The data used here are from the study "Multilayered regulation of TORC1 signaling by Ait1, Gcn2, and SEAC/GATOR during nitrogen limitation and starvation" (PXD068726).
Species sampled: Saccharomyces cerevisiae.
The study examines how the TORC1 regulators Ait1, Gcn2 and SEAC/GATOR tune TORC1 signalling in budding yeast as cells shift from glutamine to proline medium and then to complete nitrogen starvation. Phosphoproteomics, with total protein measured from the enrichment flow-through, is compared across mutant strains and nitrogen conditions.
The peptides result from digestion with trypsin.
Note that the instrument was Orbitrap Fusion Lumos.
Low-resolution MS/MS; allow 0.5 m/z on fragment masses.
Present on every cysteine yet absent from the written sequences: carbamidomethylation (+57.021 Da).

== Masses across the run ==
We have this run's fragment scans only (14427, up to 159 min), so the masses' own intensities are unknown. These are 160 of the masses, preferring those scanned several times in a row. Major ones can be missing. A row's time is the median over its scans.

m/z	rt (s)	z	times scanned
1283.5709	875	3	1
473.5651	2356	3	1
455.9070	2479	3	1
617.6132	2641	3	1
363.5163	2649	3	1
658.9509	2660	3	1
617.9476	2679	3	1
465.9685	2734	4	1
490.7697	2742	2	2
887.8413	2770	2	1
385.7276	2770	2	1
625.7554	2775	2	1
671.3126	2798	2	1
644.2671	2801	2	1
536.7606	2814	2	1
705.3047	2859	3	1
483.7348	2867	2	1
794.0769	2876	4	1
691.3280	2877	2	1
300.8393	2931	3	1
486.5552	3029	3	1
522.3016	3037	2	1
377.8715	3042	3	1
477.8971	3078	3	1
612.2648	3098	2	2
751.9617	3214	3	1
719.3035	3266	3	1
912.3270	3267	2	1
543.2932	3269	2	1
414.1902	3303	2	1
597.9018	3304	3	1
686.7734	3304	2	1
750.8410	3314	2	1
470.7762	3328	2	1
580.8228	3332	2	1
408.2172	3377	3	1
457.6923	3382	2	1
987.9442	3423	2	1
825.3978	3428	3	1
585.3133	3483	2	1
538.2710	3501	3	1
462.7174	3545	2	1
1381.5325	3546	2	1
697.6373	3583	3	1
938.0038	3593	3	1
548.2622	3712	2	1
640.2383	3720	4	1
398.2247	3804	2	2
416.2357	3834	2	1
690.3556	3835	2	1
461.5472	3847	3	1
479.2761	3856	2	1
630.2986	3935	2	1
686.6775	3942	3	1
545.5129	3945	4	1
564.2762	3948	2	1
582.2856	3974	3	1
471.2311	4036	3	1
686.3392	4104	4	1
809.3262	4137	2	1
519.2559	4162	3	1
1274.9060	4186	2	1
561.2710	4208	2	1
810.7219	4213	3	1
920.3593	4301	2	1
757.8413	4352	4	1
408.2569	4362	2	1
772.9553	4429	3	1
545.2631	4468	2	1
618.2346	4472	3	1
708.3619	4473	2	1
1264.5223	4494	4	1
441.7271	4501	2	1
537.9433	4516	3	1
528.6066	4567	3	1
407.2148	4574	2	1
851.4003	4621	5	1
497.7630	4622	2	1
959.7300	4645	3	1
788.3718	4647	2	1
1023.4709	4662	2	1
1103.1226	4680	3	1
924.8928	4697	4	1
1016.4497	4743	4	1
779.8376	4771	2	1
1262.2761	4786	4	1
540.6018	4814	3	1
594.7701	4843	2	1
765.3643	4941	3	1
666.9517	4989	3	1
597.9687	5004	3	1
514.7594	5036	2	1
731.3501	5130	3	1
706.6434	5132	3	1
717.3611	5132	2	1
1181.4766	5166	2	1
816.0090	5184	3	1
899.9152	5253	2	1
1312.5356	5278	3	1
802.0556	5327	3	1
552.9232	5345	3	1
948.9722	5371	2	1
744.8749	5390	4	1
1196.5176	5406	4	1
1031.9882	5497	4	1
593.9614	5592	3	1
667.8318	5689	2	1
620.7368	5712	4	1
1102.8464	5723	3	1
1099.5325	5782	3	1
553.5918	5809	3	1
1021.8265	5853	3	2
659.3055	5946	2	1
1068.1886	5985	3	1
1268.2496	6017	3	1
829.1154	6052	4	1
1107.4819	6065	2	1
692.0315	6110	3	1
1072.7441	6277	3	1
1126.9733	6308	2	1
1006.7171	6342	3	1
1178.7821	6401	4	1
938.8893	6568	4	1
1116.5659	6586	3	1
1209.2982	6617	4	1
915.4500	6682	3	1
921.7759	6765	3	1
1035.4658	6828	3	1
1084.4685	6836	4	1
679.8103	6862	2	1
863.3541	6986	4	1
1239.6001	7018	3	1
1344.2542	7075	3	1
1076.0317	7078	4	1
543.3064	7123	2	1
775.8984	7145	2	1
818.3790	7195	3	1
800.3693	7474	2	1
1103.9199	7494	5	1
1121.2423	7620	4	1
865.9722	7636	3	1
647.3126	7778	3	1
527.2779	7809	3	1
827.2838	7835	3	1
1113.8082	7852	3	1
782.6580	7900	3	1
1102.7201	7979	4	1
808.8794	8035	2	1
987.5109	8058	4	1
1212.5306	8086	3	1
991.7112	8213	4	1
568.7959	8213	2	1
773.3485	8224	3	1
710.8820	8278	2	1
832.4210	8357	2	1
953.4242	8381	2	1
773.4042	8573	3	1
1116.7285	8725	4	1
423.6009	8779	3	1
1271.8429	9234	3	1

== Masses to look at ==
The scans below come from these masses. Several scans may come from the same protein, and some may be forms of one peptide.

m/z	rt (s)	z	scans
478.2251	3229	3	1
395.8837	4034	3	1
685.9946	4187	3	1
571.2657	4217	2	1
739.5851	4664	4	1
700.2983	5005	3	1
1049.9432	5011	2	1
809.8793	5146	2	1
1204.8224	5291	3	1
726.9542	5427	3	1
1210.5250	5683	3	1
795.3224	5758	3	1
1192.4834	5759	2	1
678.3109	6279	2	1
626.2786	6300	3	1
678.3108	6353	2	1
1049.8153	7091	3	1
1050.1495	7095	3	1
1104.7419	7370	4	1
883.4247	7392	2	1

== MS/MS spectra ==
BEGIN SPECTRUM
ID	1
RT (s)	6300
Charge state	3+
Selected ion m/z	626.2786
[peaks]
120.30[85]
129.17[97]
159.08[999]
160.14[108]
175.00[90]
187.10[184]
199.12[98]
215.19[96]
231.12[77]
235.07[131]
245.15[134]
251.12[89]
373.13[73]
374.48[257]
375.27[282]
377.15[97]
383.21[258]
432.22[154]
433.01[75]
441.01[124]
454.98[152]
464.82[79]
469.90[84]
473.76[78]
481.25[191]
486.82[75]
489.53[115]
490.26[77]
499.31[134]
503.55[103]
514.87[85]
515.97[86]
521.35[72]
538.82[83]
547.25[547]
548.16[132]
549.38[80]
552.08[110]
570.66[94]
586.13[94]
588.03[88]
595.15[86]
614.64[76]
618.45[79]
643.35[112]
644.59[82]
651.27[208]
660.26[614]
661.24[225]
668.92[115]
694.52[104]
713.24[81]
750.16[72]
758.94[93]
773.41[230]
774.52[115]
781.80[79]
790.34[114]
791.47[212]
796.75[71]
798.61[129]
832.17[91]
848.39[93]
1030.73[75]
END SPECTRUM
Rank 1: VDARGS[Phospho]T[Phospho]PCLIGDSIR, 99%
Interpreted peaks:
175.00,y1
187.10,a2
215.19,b2
375.27,y3
481.25,b5-H2O
490.26,y4
499.31,b5
515.97,y9^2
547.25,y5
548.16,y5+i
643.35,y6-NH3
660.26,y6
661.24,y6+i
694.52,b12^2
773.41,y7
774.52,y7+i
796.75,y13^2
832.17,y14^2
1030.73,y9

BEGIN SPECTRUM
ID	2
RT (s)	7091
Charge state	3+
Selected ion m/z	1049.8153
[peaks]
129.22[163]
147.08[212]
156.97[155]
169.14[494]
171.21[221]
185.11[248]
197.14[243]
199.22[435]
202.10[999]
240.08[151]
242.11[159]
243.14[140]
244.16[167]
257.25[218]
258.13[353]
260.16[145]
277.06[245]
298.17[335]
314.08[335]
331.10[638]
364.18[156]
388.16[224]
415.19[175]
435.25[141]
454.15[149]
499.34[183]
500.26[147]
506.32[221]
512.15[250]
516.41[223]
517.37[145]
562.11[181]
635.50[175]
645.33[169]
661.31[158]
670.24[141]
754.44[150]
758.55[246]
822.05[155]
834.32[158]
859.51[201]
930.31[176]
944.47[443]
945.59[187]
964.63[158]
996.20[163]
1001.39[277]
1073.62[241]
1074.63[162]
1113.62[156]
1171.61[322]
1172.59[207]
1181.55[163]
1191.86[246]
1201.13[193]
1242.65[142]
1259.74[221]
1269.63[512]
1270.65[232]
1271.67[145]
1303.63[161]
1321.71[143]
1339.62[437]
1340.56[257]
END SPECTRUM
Rank 1: SNEFGDSSES[Phospho]SVRESSIPVEGELEQLQK, 30% / SNEFGDSSESS[Phospho]VRESSIPVEGELEQLQK, 25% / SNEFGDSSESSVRES[Phospho]SIPVEGELEQLQK, 10% / SNEFGDSSESSVRESS[Phospho]IPVEGELEQLQK, 10%
Positional isomers that this scan does not fully resolve.
Interpreted peaks under the best match:
147.08,y1
185.11,b2-NH3
202.10,b2
257.25,y2-H2O
314.08,b3-NH3
331.10,b3
388.16,y3
499.34,y4-NH3
516.41,y4
635.50,y11^2
645.33,y5
758.55,y6
944.47,y8
945.59,y8+i
1073.62,y9
1074.63,y9+i
1113.62,y20-H3PO4^2
1269.63,y11
1270.65,y11+i

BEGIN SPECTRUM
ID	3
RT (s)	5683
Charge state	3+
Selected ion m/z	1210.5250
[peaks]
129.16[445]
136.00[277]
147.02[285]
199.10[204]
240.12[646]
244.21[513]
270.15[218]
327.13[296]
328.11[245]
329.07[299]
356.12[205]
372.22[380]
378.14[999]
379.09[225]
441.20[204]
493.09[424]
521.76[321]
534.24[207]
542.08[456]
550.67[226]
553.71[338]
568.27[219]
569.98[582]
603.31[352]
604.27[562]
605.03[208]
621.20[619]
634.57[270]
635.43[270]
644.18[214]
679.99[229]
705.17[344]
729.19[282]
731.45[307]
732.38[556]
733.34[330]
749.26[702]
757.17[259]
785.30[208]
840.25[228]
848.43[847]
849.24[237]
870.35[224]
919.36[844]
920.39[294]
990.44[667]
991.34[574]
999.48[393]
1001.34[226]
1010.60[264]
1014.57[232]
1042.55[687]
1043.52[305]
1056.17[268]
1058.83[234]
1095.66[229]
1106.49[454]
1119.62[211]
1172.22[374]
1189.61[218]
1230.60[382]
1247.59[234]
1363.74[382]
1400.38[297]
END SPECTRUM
Rank 1: GGEQNTEGLDGVEEKADT[Phospho]EDIDQEAAVQQDSGSK, 85% / GGEQNT[Phospho]EGLDGVEEKADTEDIDQEAAVQQDSGSK, 5%
Positional isomers that this scan does not fully resolve.
Interpreted peaks under the best match:
147.02,y1
372.22,b4
378.14,y4
379.09,y4+i
493.09,y5
621.20,y6
749.26,y7
848.43,y8
849.24,y8+i
919.36,y9
920.39,y9+i
990.44,y10
1001.34,b10
1058.83,y20-H3PO4^2
1119.62,y11
1247.59,y12

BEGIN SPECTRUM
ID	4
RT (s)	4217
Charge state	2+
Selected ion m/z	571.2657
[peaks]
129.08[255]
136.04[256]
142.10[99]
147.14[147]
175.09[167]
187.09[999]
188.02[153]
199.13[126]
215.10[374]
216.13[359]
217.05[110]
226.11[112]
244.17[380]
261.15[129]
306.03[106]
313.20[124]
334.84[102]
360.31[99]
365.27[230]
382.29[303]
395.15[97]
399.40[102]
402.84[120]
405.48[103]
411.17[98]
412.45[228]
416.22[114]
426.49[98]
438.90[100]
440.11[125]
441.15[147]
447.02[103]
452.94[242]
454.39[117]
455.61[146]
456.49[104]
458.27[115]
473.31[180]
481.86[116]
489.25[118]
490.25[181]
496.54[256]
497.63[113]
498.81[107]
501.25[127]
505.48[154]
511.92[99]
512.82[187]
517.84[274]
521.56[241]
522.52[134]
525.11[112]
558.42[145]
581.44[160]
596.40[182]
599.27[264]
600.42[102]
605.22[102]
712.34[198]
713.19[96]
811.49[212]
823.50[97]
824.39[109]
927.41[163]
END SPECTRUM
Rank 1: DVSQITSS[Phospho]PK, 98%
Interpreted peaks:
129.08,y1-H2O
147.14,y1
187.09,a2
215.10,b2
244.17,y2
313.20,y3-H3PO4
411.17,y3
501.25,y5-H3PO4
599.27,y5
600.42,y5+i
712.34,y6
713.19,y6+i
927.41,y8

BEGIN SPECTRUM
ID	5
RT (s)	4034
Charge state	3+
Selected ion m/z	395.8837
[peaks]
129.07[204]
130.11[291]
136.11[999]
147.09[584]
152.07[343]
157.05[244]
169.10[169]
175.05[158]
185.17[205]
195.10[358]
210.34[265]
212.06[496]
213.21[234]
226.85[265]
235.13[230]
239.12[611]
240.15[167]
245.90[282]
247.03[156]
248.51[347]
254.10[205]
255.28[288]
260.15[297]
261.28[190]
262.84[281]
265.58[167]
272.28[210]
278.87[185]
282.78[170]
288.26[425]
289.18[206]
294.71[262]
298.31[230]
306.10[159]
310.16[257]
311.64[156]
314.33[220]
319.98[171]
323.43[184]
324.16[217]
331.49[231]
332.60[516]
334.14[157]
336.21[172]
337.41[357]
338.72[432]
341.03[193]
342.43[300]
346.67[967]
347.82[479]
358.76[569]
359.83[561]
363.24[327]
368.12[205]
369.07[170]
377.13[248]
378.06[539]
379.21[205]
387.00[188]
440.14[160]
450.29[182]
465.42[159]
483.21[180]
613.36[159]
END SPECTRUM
Rank 1: unassigned

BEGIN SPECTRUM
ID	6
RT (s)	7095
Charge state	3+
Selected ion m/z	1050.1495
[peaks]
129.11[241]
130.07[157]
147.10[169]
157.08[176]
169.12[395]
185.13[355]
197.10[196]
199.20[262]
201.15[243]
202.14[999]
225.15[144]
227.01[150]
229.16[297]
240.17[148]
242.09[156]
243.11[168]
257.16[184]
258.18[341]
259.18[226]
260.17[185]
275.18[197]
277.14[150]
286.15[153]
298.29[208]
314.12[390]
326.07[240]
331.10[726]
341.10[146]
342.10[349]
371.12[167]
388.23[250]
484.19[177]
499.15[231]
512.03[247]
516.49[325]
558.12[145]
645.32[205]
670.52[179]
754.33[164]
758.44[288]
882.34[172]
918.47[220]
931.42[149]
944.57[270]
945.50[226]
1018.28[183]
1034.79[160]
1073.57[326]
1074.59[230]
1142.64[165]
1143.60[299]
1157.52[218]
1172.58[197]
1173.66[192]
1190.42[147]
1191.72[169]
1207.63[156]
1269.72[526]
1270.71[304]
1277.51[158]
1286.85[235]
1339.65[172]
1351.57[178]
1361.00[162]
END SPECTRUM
Rank 1: SNEFGDSSESSVRESS[Phospho]IPVEGELEQLQK at M+1, 20% / SNEFGDSSESSVRES[Phospho]SIPVEGELEQLQK at M+1, 15% / SNEFGDSSES[Phospho]SVRESSIPVEGELEQLQK at M+1, 15% / SNEFGDSS[Phospho]ESSVRESSIPVEGELEQLQK at M+1, 15%
Positional isomers that this scan does not fully resolve.
Interpreted peaks under the best match:
129.11,y1-H2O
147.10,y1
185.13,b2-NH3
202.14,b2
257.16,y2-H2O
258.18,y2-NH3
275.18,y2
314.12,b3-NH3
331.10,b3
388.23,y3
516.49,y4
645.32,y5
758.44,y6
944.57,y8
1073.57,y9
1074.59,y9+i
1172.58,y10
1269.72,y11
1270.71,y11+i
1286.85,y24-H3PO4^2

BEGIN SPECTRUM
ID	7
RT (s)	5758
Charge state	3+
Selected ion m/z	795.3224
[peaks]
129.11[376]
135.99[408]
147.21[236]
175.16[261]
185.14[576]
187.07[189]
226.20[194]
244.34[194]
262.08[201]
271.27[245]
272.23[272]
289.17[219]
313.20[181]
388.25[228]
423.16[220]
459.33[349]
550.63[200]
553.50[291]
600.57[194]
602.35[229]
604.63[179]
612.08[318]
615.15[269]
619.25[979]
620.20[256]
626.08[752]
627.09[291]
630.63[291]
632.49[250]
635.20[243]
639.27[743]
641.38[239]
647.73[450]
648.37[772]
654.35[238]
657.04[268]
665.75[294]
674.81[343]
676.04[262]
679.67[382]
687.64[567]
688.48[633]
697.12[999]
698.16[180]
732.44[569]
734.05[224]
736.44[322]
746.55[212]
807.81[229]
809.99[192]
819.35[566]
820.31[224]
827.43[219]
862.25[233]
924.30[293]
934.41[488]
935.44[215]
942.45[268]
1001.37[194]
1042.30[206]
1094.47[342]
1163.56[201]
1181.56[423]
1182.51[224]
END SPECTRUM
Rank 1: GAGGGSSAGN[Deamidated]GS[Phospho]VYSCDSLCAVNR, 90%
Interpreted peaks:
129.11,b2
135.99,imm(Y)
175.16,y1
271.27,y2-H2O
272.23,y2-NH3 or a5
289.17,y2
388.25,y3
459.33,y4
553.50,b14-H3PO4^2
602.35,b9 or b14^2
619.25,y5
620.20,y5+i
732.44,y6
819.35,y7
820.31,y7+i
924.30,b12-NH3
934.41,y8
935.44,y8+i
942.45,b13-H3PO4
1094.47,y9
1163.56,y10-H2O
1181.56,y10
1182.51,y10+i

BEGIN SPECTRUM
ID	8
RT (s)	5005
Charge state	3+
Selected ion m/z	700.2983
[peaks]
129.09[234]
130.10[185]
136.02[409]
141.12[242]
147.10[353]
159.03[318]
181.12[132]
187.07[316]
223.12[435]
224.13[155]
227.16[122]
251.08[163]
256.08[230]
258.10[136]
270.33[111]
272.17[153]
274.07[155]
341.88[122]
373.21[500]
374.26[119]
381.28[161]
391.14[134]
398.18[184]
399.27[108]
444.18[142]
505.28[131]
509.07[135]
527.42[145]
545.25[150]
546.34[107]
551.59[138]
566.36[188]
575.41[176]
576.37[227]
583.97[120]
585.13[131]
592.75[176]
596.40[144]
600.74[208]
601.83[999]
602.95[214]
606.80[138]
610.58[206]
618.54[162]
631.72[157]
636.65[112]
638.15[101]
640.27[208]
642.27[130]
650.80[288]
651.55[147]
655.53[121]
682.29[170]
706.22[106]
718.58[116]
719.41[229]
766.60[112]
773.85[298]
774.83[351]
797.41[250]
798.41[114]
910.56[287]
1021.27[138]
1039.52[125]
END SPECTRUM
Rank 1: GESYQS[Phospho]AEQEIDHTAPEK, 85% / GES[Phospho]YQSAEQEIDHTAPEK, 10%
Positional isomers that this scan does not fully resolve.
Interpreted peaks under the best match:
129.09,y1-H2O
136.02,imm(Y)
147.10,y1
159.03,a2
187.07,b2
223.12,y4^2
256.08,b3-H2O
258.10,y2-H2O
274.07,b3
373.21,y3
374.26,y3+i
444.18,y4
545.25,y5
682.29,y6
797.41,y7
798.41,y7+i
910.56,y8
1039.52,y9

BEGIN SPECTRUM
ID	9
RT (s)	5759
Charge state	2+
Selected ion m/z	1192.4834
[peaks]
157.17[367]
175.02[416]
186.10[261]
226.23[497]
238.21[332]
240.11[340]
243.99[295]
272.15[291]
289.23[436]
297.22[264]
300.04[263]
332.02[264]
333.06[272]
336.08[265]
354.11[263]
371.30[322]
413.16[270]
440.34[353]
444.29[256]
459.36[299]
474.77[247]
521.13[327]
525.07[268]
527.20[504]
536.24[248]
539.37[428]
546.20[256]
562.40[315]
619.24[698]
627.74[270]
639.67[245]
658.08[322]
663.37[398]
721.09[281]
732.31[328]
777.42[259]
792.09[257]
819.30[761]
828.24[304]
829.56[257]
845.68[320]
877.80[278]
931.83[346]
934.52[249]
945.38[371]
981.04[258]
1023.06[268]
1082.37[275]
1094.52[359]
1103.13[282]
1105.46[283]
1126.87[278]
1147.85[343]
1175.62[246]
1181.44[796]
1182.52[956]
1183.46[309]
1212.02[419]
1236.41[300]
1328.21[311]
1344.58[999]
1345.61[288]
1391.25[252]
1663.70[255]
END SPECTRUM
Rank 1: GAGGGSS[Phospho]AGNGSVYSCDSLCAVNR at M+1, 35% / GAGGGS[Phospho]SAGN[Deamidated]GSVYSCDSLCAVNR, 30% / GAGGGS[Phospho]SAGNGSVYSCDSLCAVNR at M+1, 20% / GAGGGSSAGNGS[Phospho]VYSCDSLCAVNR at M+1, 5%
Interpreted peaks under the best match:
157.17,y1-H2O
175.02,y1
186.10,b3
272.15,a5 or y2-NH3
289.23,y2
300.04,b5
459.36,y4
527.20,b8-H3PO4
536.24,b7-H2O
619.24,y5
732.31,y6
819.30,y7
934.52,y8
1094.52,y9
1181.44,y10
1182.52,p-H2O^2
1344.58,y11
1345.61,y11+i

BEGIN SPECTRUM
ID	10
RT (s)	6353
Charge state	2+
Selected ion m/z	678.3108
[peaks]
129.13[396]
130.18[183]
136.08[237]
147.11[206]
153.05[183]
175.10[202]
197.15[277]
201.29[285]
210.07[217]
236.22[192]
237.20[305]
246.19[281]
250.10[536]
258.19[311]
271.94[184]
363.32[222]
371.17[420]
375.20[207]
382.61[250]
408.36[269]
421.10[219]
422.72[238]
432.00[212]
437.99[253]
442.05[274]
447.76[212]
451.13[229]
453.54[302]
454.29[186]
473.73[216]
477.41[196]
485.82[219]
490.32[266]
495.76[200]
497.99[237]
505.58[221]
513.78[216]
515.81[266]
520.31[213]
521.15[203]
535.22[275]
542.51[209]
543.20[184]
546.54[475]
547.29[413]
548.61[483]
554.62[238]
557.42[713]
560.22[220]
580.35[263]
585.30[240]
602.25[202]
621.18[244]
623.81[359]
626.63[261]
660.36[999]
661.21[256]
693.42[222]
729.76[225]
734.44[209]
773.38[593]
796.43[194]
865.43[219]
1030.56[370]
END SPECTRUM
Against scan 1, the neutral mass is about 521.21 Da lighter. Shared peaks include scan 1's y1, y3, y4, y5, y6, y7, y9 and y9^2.
Rank 1: GST[Phospho]PCLIGDSIR, 95% / GS[Phospho]TPCLIGDSIR, 5%
Positional isomers that this scan does not fully resolve.
Interpreted peaks under the best match:
175.10,y1
375.20,y3
490.32,y4
515.81,y9^2
547.29,y5
557.42,y10-H3PO4^2
660.36,y6
661.21,y6+i
773.38,y7
1030.56,y9

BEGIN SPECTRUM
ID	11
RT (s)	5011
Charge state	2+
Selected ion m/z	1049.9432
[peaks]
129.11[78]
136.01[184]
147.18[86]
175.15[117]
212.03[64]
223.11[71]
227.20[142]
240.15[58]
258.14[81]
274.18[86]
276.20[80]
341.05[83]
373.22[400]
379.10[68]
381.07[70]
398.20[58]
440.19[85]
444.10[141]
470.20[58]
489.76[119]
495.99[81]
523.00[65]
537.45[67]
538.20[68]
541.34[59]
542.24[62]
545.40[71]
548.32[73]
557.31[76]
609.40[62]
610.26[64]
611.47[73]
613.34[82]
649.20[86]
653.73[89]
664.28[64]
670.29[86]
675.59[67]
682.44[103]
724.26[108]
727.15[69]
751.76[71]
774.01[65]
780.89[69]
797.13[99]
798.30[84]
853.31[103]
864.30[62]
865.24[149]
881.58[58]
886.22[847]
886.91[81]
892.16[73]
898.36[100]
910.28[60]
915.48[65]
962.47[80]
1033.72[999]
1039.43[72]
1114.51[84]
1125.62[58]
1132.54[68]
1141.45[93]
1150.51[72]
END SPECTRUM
The same neutral mass as scan 8, in a different charge state and at about the same time. The peaks in common include that scan's b3, y1, y3, y4, y5, y6 and y9.
Rank 1: GESYQS[Phospho]AEQEIDHTAPEK, 70% / GESY[Phospho]QSAEQEIDHTAPEK, 15% / GES[Phospho]YQSAEQEIDHTAPEK, 10%
Positional isomers that this scan does not fully resolve.
Interpreted peaks under the best match:
129.11,y1-H2O
136.01,imm(Y)
147.18,y1
258.14,y2-H2O
274.18,b3
276.20,y2
373.22,y3
444.10,y4
545.40,y5
548.32,b5-NH3
649.20,y11^2
664.28,y6-H2O
682.44,y6
915.48,b8-NH3
962.47,b9-H3PO4
1039.43,y9
1150.51,y10-NH3

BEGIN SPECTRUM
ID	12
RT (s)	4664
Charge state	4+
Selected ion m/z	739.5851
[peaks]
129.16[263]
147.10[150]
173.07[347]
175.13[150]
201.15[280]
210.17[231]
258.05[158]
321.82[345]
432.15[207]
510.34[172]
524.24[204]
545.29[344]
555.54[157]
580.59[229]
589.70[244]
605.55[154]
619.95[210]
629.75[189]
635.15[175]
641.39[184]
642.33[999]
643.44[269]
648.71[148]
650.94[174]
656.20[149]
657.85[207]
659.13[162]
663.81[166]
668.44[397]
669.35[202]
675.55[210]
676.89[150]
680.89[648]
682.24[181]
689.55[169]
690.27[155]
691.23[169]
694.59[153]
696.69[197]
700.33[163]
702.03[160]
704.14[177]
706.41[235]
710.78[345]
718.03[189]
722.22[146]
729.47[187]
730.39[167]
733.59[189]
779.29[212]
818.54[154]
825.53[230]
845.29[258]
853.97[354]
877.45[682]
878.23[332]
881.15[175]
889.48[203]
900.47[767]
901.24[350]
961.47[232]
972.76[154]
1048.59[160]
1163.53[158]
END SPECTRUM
Rank 1: GTSASHS[Phospho]PRPFRPCADCTCSPGLLSR at M+1, 30% / GT[Phospho]SASHSPRPFRPCADCTCSPGLLSR at M+1, 25% / GTS[Phospho]ASHSPRPFRPCADCTCSPGLLSR at M+1, 15% / GTSAS[Phospho]HSPRPFRPCADCTCSPGLLSR at M+1, 15%
Positional isomers that this scan does not fully resolve.
Interpreted peaks under the best match:
175.13,y1
321.82,y6^2
432.15,b9-H3PO4^2
545.29,y5
642.33,y6
643.44,y6+i
680.89,b13-H3PO4^2
689.55,b18^3
690.27,b7-H2O
729.47,y7
853.97,b16-H3PO4^2
889.48,y8
961.47,b9

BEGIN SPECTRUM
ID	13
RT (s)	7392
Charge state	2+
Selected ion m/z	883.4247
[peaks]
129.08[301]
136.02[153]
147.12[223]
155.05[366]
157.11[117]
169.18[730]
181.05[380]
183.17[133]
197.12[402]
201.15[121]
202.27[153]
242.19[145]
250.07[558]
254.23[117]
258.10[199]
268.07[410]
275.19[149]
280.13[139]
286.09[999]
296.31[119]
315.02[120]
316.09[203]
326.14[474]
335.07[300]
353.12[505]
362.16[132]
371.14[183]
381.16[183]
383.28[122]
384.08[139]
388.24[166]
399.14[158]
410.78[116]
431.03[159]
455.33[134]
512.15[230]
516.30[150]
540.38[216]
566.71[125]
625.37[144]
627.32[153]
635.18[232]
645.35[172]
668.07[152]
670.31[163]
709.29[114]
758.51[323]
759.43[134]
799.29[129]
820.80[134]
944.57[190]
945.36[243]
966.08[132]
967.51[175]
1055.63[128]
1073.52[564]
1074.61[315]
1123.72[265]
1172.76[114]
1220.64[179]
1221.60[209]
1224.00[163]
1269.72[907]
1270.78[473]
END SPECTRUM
Rank 1: ES[Phospho]SIPVEGELEQLQK, 60% / ESS[Phospho]IPVEGELEQLQK, 40%
Positional isomers that this scan does not fully resolve.
Interpreted peaks under the best match:
129.08,y1-H2O
147.12,y1
258.10,y2-NH3
275.19,y2
286.09,b3-H3PO4
384.08,b3
388.24,y3
399.14,b4-H3PO4
516.30,y4
627.32,y5-H2O
645.35,y5
758.51,y6
759.43,y6+i
944.57,y8
1055.63,y9-H2O
1073.52,y9
1074.61,y9+i
1172.76,y10
1269.72,y11
1270.78,y11+i

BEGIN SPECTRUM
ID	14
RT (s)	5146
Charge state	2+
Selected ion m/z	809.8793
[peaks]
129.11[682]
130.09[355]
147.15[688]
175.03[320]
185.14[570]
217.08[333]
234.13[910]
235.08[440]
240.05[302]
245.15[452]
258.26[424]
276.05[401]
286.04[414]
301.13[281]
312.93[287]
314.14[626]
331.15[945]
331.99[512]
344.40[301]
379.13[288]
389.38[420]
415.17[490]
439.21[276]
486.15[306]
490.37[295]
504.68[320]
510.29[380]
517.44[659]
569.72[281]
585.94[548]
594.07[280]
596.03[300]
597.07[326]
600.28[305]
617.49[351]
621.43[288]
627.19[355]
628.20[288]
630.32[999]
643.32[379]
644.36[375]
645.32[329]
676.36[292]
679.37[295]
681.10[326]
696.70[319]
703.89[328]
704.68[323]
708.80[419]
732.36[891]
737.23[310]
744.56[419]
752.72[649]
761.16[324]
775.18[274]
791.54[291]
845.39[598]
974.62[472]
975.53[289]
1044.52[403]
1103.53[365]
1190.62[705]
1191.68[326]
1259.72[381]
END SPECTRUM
Rank 1: NFS[Phospho]SEELSQKLEK, 95%
Interpreted peaks:
129.11,y1-H2O
147.15,y1
234.13,a2
245.15,b2-NH3
276.05,y2
331.15,b3-H3PO4
389.38,y3
517.44,y4
596.03,y10^2
627.19,b5-H2O
676.36,b6-H3PO4
679.37,y11^2
732.36,y6
761.16,p-H3PO4^2
845.39,y7
974.62,y8
975.53,y8+i
1103.53,y9
1190.62,y10
1191.68,y10+i
1259.72,y11-H3PO4

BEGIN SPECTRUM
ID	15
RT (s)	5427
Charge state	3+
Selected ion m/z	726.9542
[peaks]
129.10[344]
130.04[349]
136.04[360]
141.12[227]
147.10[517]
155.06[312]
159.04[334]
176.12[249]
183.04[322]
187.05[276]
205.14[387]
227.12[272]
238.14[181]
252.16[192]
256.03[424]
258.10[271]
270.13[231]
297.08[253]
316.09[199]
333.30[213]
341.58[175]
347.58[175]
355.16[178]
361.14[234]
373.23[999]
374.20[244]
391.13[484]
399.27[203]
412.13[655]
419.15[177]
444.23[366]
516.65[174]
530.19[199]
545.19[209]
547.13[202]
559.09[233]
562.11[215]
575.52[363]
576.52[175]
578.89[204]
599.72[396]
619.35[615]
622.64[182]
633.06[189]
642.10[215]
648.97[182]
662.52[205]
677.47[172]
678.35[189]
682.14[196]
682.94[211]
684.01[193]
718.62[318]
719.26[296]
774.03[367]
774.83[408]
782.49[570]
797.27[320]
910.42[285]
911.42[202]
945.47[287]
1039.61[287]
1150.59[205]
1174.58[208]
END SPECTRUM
Compared with scan 8, the neutral mass is about 79.97 Da heavier. The peaks in common include that scan's b2, y1, y3, y4, y5, y7, y8 and y9.
Rank 1: GES[Phospho]YQS[Phospho]AEQEIDHTAPEK, 95%
Interpreted peaks:
129.10,y1-H2O
130.04,y1-NH3
136.04,imm(Y)
147.10,y1
159.04,a2
187.05,b2
256.03,b3-H3PO4
258.10,y2-H2O
355.16,y3-H2O
373.23,y3
374.20,y3+i
399.27,y7^2
419.15,b4-H3PO4
444.23,y4
545.19,y5
547.13,b5-H3PO4
648.97,y11^2
682.94,b11-H2O^2
797.27,y7
910.42,y8
911.42,y8+i
1039.61,y9

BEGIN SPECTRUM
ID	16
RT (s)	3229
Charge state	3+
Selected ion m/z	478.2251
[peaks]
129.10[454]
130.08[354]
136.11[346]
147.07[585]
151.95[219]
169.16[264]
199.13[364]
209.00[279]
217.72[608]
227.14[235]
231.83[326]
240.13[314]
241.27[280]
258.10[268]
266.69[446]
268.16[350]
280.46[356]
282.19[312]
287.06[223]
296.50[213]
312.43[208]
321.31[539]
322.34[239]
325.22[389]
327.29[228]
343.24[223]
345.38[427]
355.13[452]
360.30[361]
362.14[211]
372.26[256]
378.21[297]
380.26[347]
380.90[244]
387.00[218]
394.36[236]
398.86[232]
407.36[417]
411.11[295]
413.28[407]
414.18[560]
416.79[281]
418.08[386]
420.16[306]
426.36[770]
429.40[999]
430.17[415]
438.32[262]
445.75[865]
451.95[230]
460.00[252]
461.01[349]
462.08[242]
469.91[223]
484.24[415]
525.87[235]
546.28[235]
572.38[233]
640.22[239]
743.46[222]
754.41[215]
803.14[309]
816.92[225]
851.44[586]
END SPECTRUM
Rank 1: not identified

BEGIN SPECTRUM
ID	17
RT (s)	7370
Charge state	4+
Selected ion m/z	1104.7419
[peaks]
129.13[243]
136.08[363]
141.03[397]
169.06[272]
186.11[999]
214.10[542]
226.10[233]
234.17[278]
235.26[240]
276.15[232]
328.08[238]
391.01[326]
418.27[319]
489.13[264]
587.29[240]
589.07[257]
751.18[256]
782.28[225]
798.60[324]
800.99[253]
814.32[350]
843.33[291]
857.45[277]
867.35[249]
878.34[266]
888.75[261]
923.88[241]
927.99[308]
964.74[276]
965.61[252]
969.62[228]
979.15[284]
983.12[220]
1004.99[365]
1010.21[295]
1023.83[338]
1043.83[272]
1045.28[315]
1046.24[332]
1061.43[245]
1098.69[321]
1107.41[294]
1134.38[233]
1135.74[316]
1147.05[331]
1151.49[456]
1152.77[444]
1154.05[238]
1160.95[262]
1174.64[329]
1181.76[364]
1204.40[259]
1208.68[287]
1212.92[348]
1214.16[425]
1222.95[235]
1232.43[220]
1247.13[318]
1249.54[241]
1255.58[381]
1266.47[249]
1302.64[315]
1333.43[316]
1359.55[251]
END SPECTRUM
Rank 1: NVNDGNS[Phospho]LDFQYTNQFNEESEASRLLTPQT[Phospho]SSNHALSK, 15% / NVNDGNS[Phospho]LDFQYTNQFNEESEASRLLTPQTSS[Phospho]NHALSK, 10% / NVNDGNS[Phospho]LDFQYTNQFNEESEASRLLTPQTS[Phospho]SNHALSK, 10% / NVNDGNSLDFQYT[Phospho]NQFNEESEASRLLTPQT[Phospho]SSNHALSK, 5%
Positional isomers that this scan does not fully resolve.
Interpreted peaks under the best match:
129.13,y1-H2O
136.08,imm(Y)
186.11,a2
214.10,b2
234.17,y2
328.08,b3
418.27,y4
843.33,y8
969.62,b16^2
1004.99,y19-H3PO4^2
1134.38,y21-H3PO4^2 or y10-H2O
1151.49,y11-H3PO4
1152.77,y10
1212.92,y31^3
1249.54,y11
1266.47,b11-H2O

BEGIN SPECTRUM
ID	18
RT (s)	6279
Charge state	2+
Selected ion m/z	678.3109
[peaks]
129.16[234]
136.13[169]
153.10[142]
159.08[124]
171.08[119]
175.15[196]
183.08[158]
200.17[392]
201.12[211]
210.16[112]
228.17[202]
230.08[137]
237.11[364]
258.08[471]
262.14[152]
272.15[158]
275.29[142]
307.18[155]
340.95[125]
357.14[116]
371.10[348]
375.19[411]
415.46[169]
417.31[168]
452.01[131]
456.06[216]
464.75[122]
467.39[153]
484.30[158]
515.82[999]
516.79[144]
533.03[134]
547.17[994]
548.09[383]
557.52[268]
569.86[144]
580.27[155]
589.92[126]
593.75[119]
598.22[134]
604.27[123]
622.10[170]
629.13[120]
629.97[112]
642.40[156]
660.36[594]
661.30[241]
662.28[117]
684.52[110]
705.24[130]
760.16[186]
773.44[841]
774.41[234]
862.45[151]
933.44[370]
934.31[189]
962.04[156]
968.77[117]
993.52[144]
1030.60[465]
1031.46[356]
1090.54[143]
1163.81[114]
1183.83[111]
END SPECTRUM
The same precursor as scan 10. The peaks in common include that scan's y1, y3, y5, y6, y7, y9 and y9^2.
Rank 1: GST[Phospho]PCLIGDSIR, 80% / GS[Phospho]TPCLIGDSIR, 20%
Positional isomers that this scan does not fully resolve.
Interpreted peaks under the best match:
175.15,y1
228.17,b3-H3PO4
375.19,y3
467.39,y8^2
515.82,y9^2
547.17,y5
548.09,y5+i
598.22,b6-H3PO4
660.36,y6
661.30,y6+i
773.44,y7
774.41,y7+i
933.44,y8
934.31,y8+i
1030.60,y9
1031.46,y9+i

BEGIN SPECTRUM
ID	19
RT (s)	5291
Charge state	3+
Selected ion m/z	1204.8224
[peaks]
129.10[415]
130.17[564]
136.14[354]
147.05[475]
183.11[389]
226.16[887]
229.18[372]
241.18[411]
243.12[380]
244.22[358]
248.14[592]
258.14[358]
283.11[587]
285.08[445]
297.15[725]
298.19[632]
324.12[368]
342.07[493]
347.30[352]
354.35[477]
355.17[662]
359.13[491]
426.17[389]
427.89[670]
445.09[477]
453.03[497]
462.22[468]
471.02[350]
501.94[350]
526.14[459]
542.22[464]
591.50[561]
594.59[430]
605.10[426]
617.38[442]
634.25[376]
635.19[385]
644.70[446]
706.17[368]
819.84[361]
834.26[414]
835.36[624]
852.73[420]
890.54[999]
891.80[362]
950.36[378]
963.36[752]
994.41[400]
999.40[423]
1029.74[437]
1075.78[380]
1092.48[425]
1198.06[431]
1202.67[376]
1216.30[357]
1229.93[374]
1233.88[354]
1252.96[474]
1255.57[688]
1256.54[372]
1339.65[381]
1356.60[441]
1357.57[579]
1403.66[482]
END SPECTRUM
Rank 1: GAGADATDT[Phospho]QEQDDVGGSGTTQNTYEEDQEDVTK, 35% / GAGADAT[Phospho]DTQEQDDVGGSGTTQNTYEEDQEDVTK, 25% / GAGADATDTQEQDDVGGSGTT[Phospho]QNTYEEDQEDVTK, 15% / GAGADATDTQEQDDVGGSGT[Phospho]TQNTYEEDQEDVTK, 10%
Positional isomers that this scan does not fully resolve.
Interpreted peaks under the best match:
129.10,b2 or y1-H2O
136.14,imm(Y)
147.05,y1
248.14,y2
347.30,y3
462.22,y4
834.26,y7
963.36,y8
1092.48,y9
1255.57,y10
1256.54,y10+i
1356.60,y11

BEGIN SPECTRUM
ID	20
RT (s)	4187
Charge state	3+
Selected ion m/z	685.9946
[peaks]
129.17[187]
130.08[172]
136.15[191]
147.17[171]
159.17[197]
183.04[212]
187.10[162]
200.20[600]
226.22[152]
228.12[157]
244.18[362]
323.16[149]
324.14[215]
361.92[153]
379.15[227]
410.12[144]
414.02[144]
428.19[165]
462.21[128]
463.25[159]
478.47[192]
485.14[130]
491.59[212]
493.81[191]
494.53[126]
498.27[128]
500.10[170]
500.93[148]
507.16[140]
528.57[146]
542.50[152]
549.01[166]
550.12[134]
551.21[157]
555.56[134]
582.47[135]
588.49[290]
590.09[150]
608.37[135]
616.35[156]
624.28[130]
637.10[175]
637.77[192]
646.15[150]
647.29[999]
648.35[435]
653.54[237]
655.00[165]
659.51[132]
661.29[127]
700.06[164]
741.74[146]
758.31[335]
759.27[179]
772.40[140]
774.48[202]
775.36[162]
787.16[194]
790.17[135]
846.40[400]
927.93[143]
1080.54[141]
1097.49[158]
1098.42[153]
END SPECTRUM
Rank 1: NLNEHPS[Phospho]PQIAQPSTSQK, 99%
Interpreted peaks:
147.17,y1
200.20,a2
228.12,b2
324.14,b3-H2O or y6^2
463.25,y4
485.14,b8^2
608.37,b5
647.29,y6
648.35,y6+i
653.54,p-H3PO4^3
758.31,y7-NH3
759.27,y7-NH3+i
846.40,y8
1097.49,b9

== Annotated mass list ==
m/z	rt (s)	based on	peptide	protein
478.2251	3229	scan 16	no label	-
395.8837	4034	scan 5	no label	-
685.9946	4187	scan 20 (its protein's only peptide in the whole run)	NLNEHPS[Phospho]PQIAQPSTSQK	YAP6 (rests on one peptide)
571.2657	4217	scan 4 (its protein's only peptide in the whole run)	DVSQITSS[Phospho]PK	RCK2 (rests on one peptide)
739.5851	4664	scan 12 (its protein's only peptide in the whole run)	GTSASHS[Phospho]PRPFRPCADCTCSPGLLSR at M+1 (site uncertain)	FRA1 (rests on one peptide)
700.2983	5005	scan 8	GESYQS[Phospho]AEQEIDHTAPEK (site uncertain)	YLR257W
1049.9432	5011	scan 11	GESYQS[Phospho]AEQEIDHTAPEK (site uncertain)	YLR257W
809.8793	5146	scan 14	NFS[Phospho]SEELSQKLEK	YCF1
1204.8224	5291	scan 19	GAGADATDT[Phospho]QEQDDVGGSGTTQNTYEEDQEDVTK (only a guess)	MDN1, if the peptide is right
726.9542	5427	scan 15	GES[Phospho]YQS[Phospho]AEQEIDHTAPEK	YLR257W
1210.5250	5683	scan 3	GGEQNTEGLDGVEEKADT[Phospho]EDIDQEAAVQQDSGSK (site uncertain)	MDN1
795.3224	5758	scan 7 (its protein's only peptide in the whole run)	GAGGGSSAGN[Deamidated]GS[Phospho]VYSCDSLCAVNR	FRA1 (rests on one peptide)
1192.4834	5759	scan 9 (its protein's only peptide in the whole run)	GAGGGSS[Phospho]AGNGSVYSCDSLCAVNR at M+1 (modification uncertain)	FRA1 (rests on one peptide)
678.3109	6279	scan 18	GST[Phospho]PCLIGDSIR (site uncertain)	YLR257W
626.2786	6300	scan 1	VDARGS[Phospho]T[Phospho]PCLIGDSIR	YLR257W
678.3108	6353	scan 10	GST[Phospho]PCLIGDSIR (site uncertain)	YLR257W
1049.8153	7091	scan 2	SNEFGDSSES[Phospho]SVRESSIPVEGELEQLQK (only a guess)	YCF1, if the peptide is right
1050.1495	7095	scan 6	SNEFGDSSESSVRESS[Phospho]IPVEGELEQLQK at M+1 (only a guess)	YCF1, if the peptide is right
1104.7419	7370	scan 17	NVNDGNS[Phospho]LDFQYTNQFNEESEASRLLTPQT[Phospho]SSNHALSK (only a guess)	YLR257W, if the peptide is right
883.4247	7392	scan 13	ES[Phospho]SIPVEGELEQLQK (site uncertain)	YCF1

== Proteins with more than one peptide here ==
- Scans 1, 8, 10, 11, 15 and 18: 3 peptides of Uncharacterized protein YLR257W (YLR257W, Q06146). These scans cover residues 2-17 and 195-212 of its 321 residues. Scan 17 may belong here too.
- Scans 7, 9 and 12: 2 peptides of Putative Xaa-Pro aminopeptidase FRA1 (FRA1, Q07825). These scans cover residues 25-50 and 78-101 of its 749 residues.
- Scans 13 and 14: 2 peptides of Metal resistance protein YCF1 (YCF1, P39109). These scans cover residues 249-261 and 876-890 of its 1515 residues. Scans 2 and 6 may belong here too.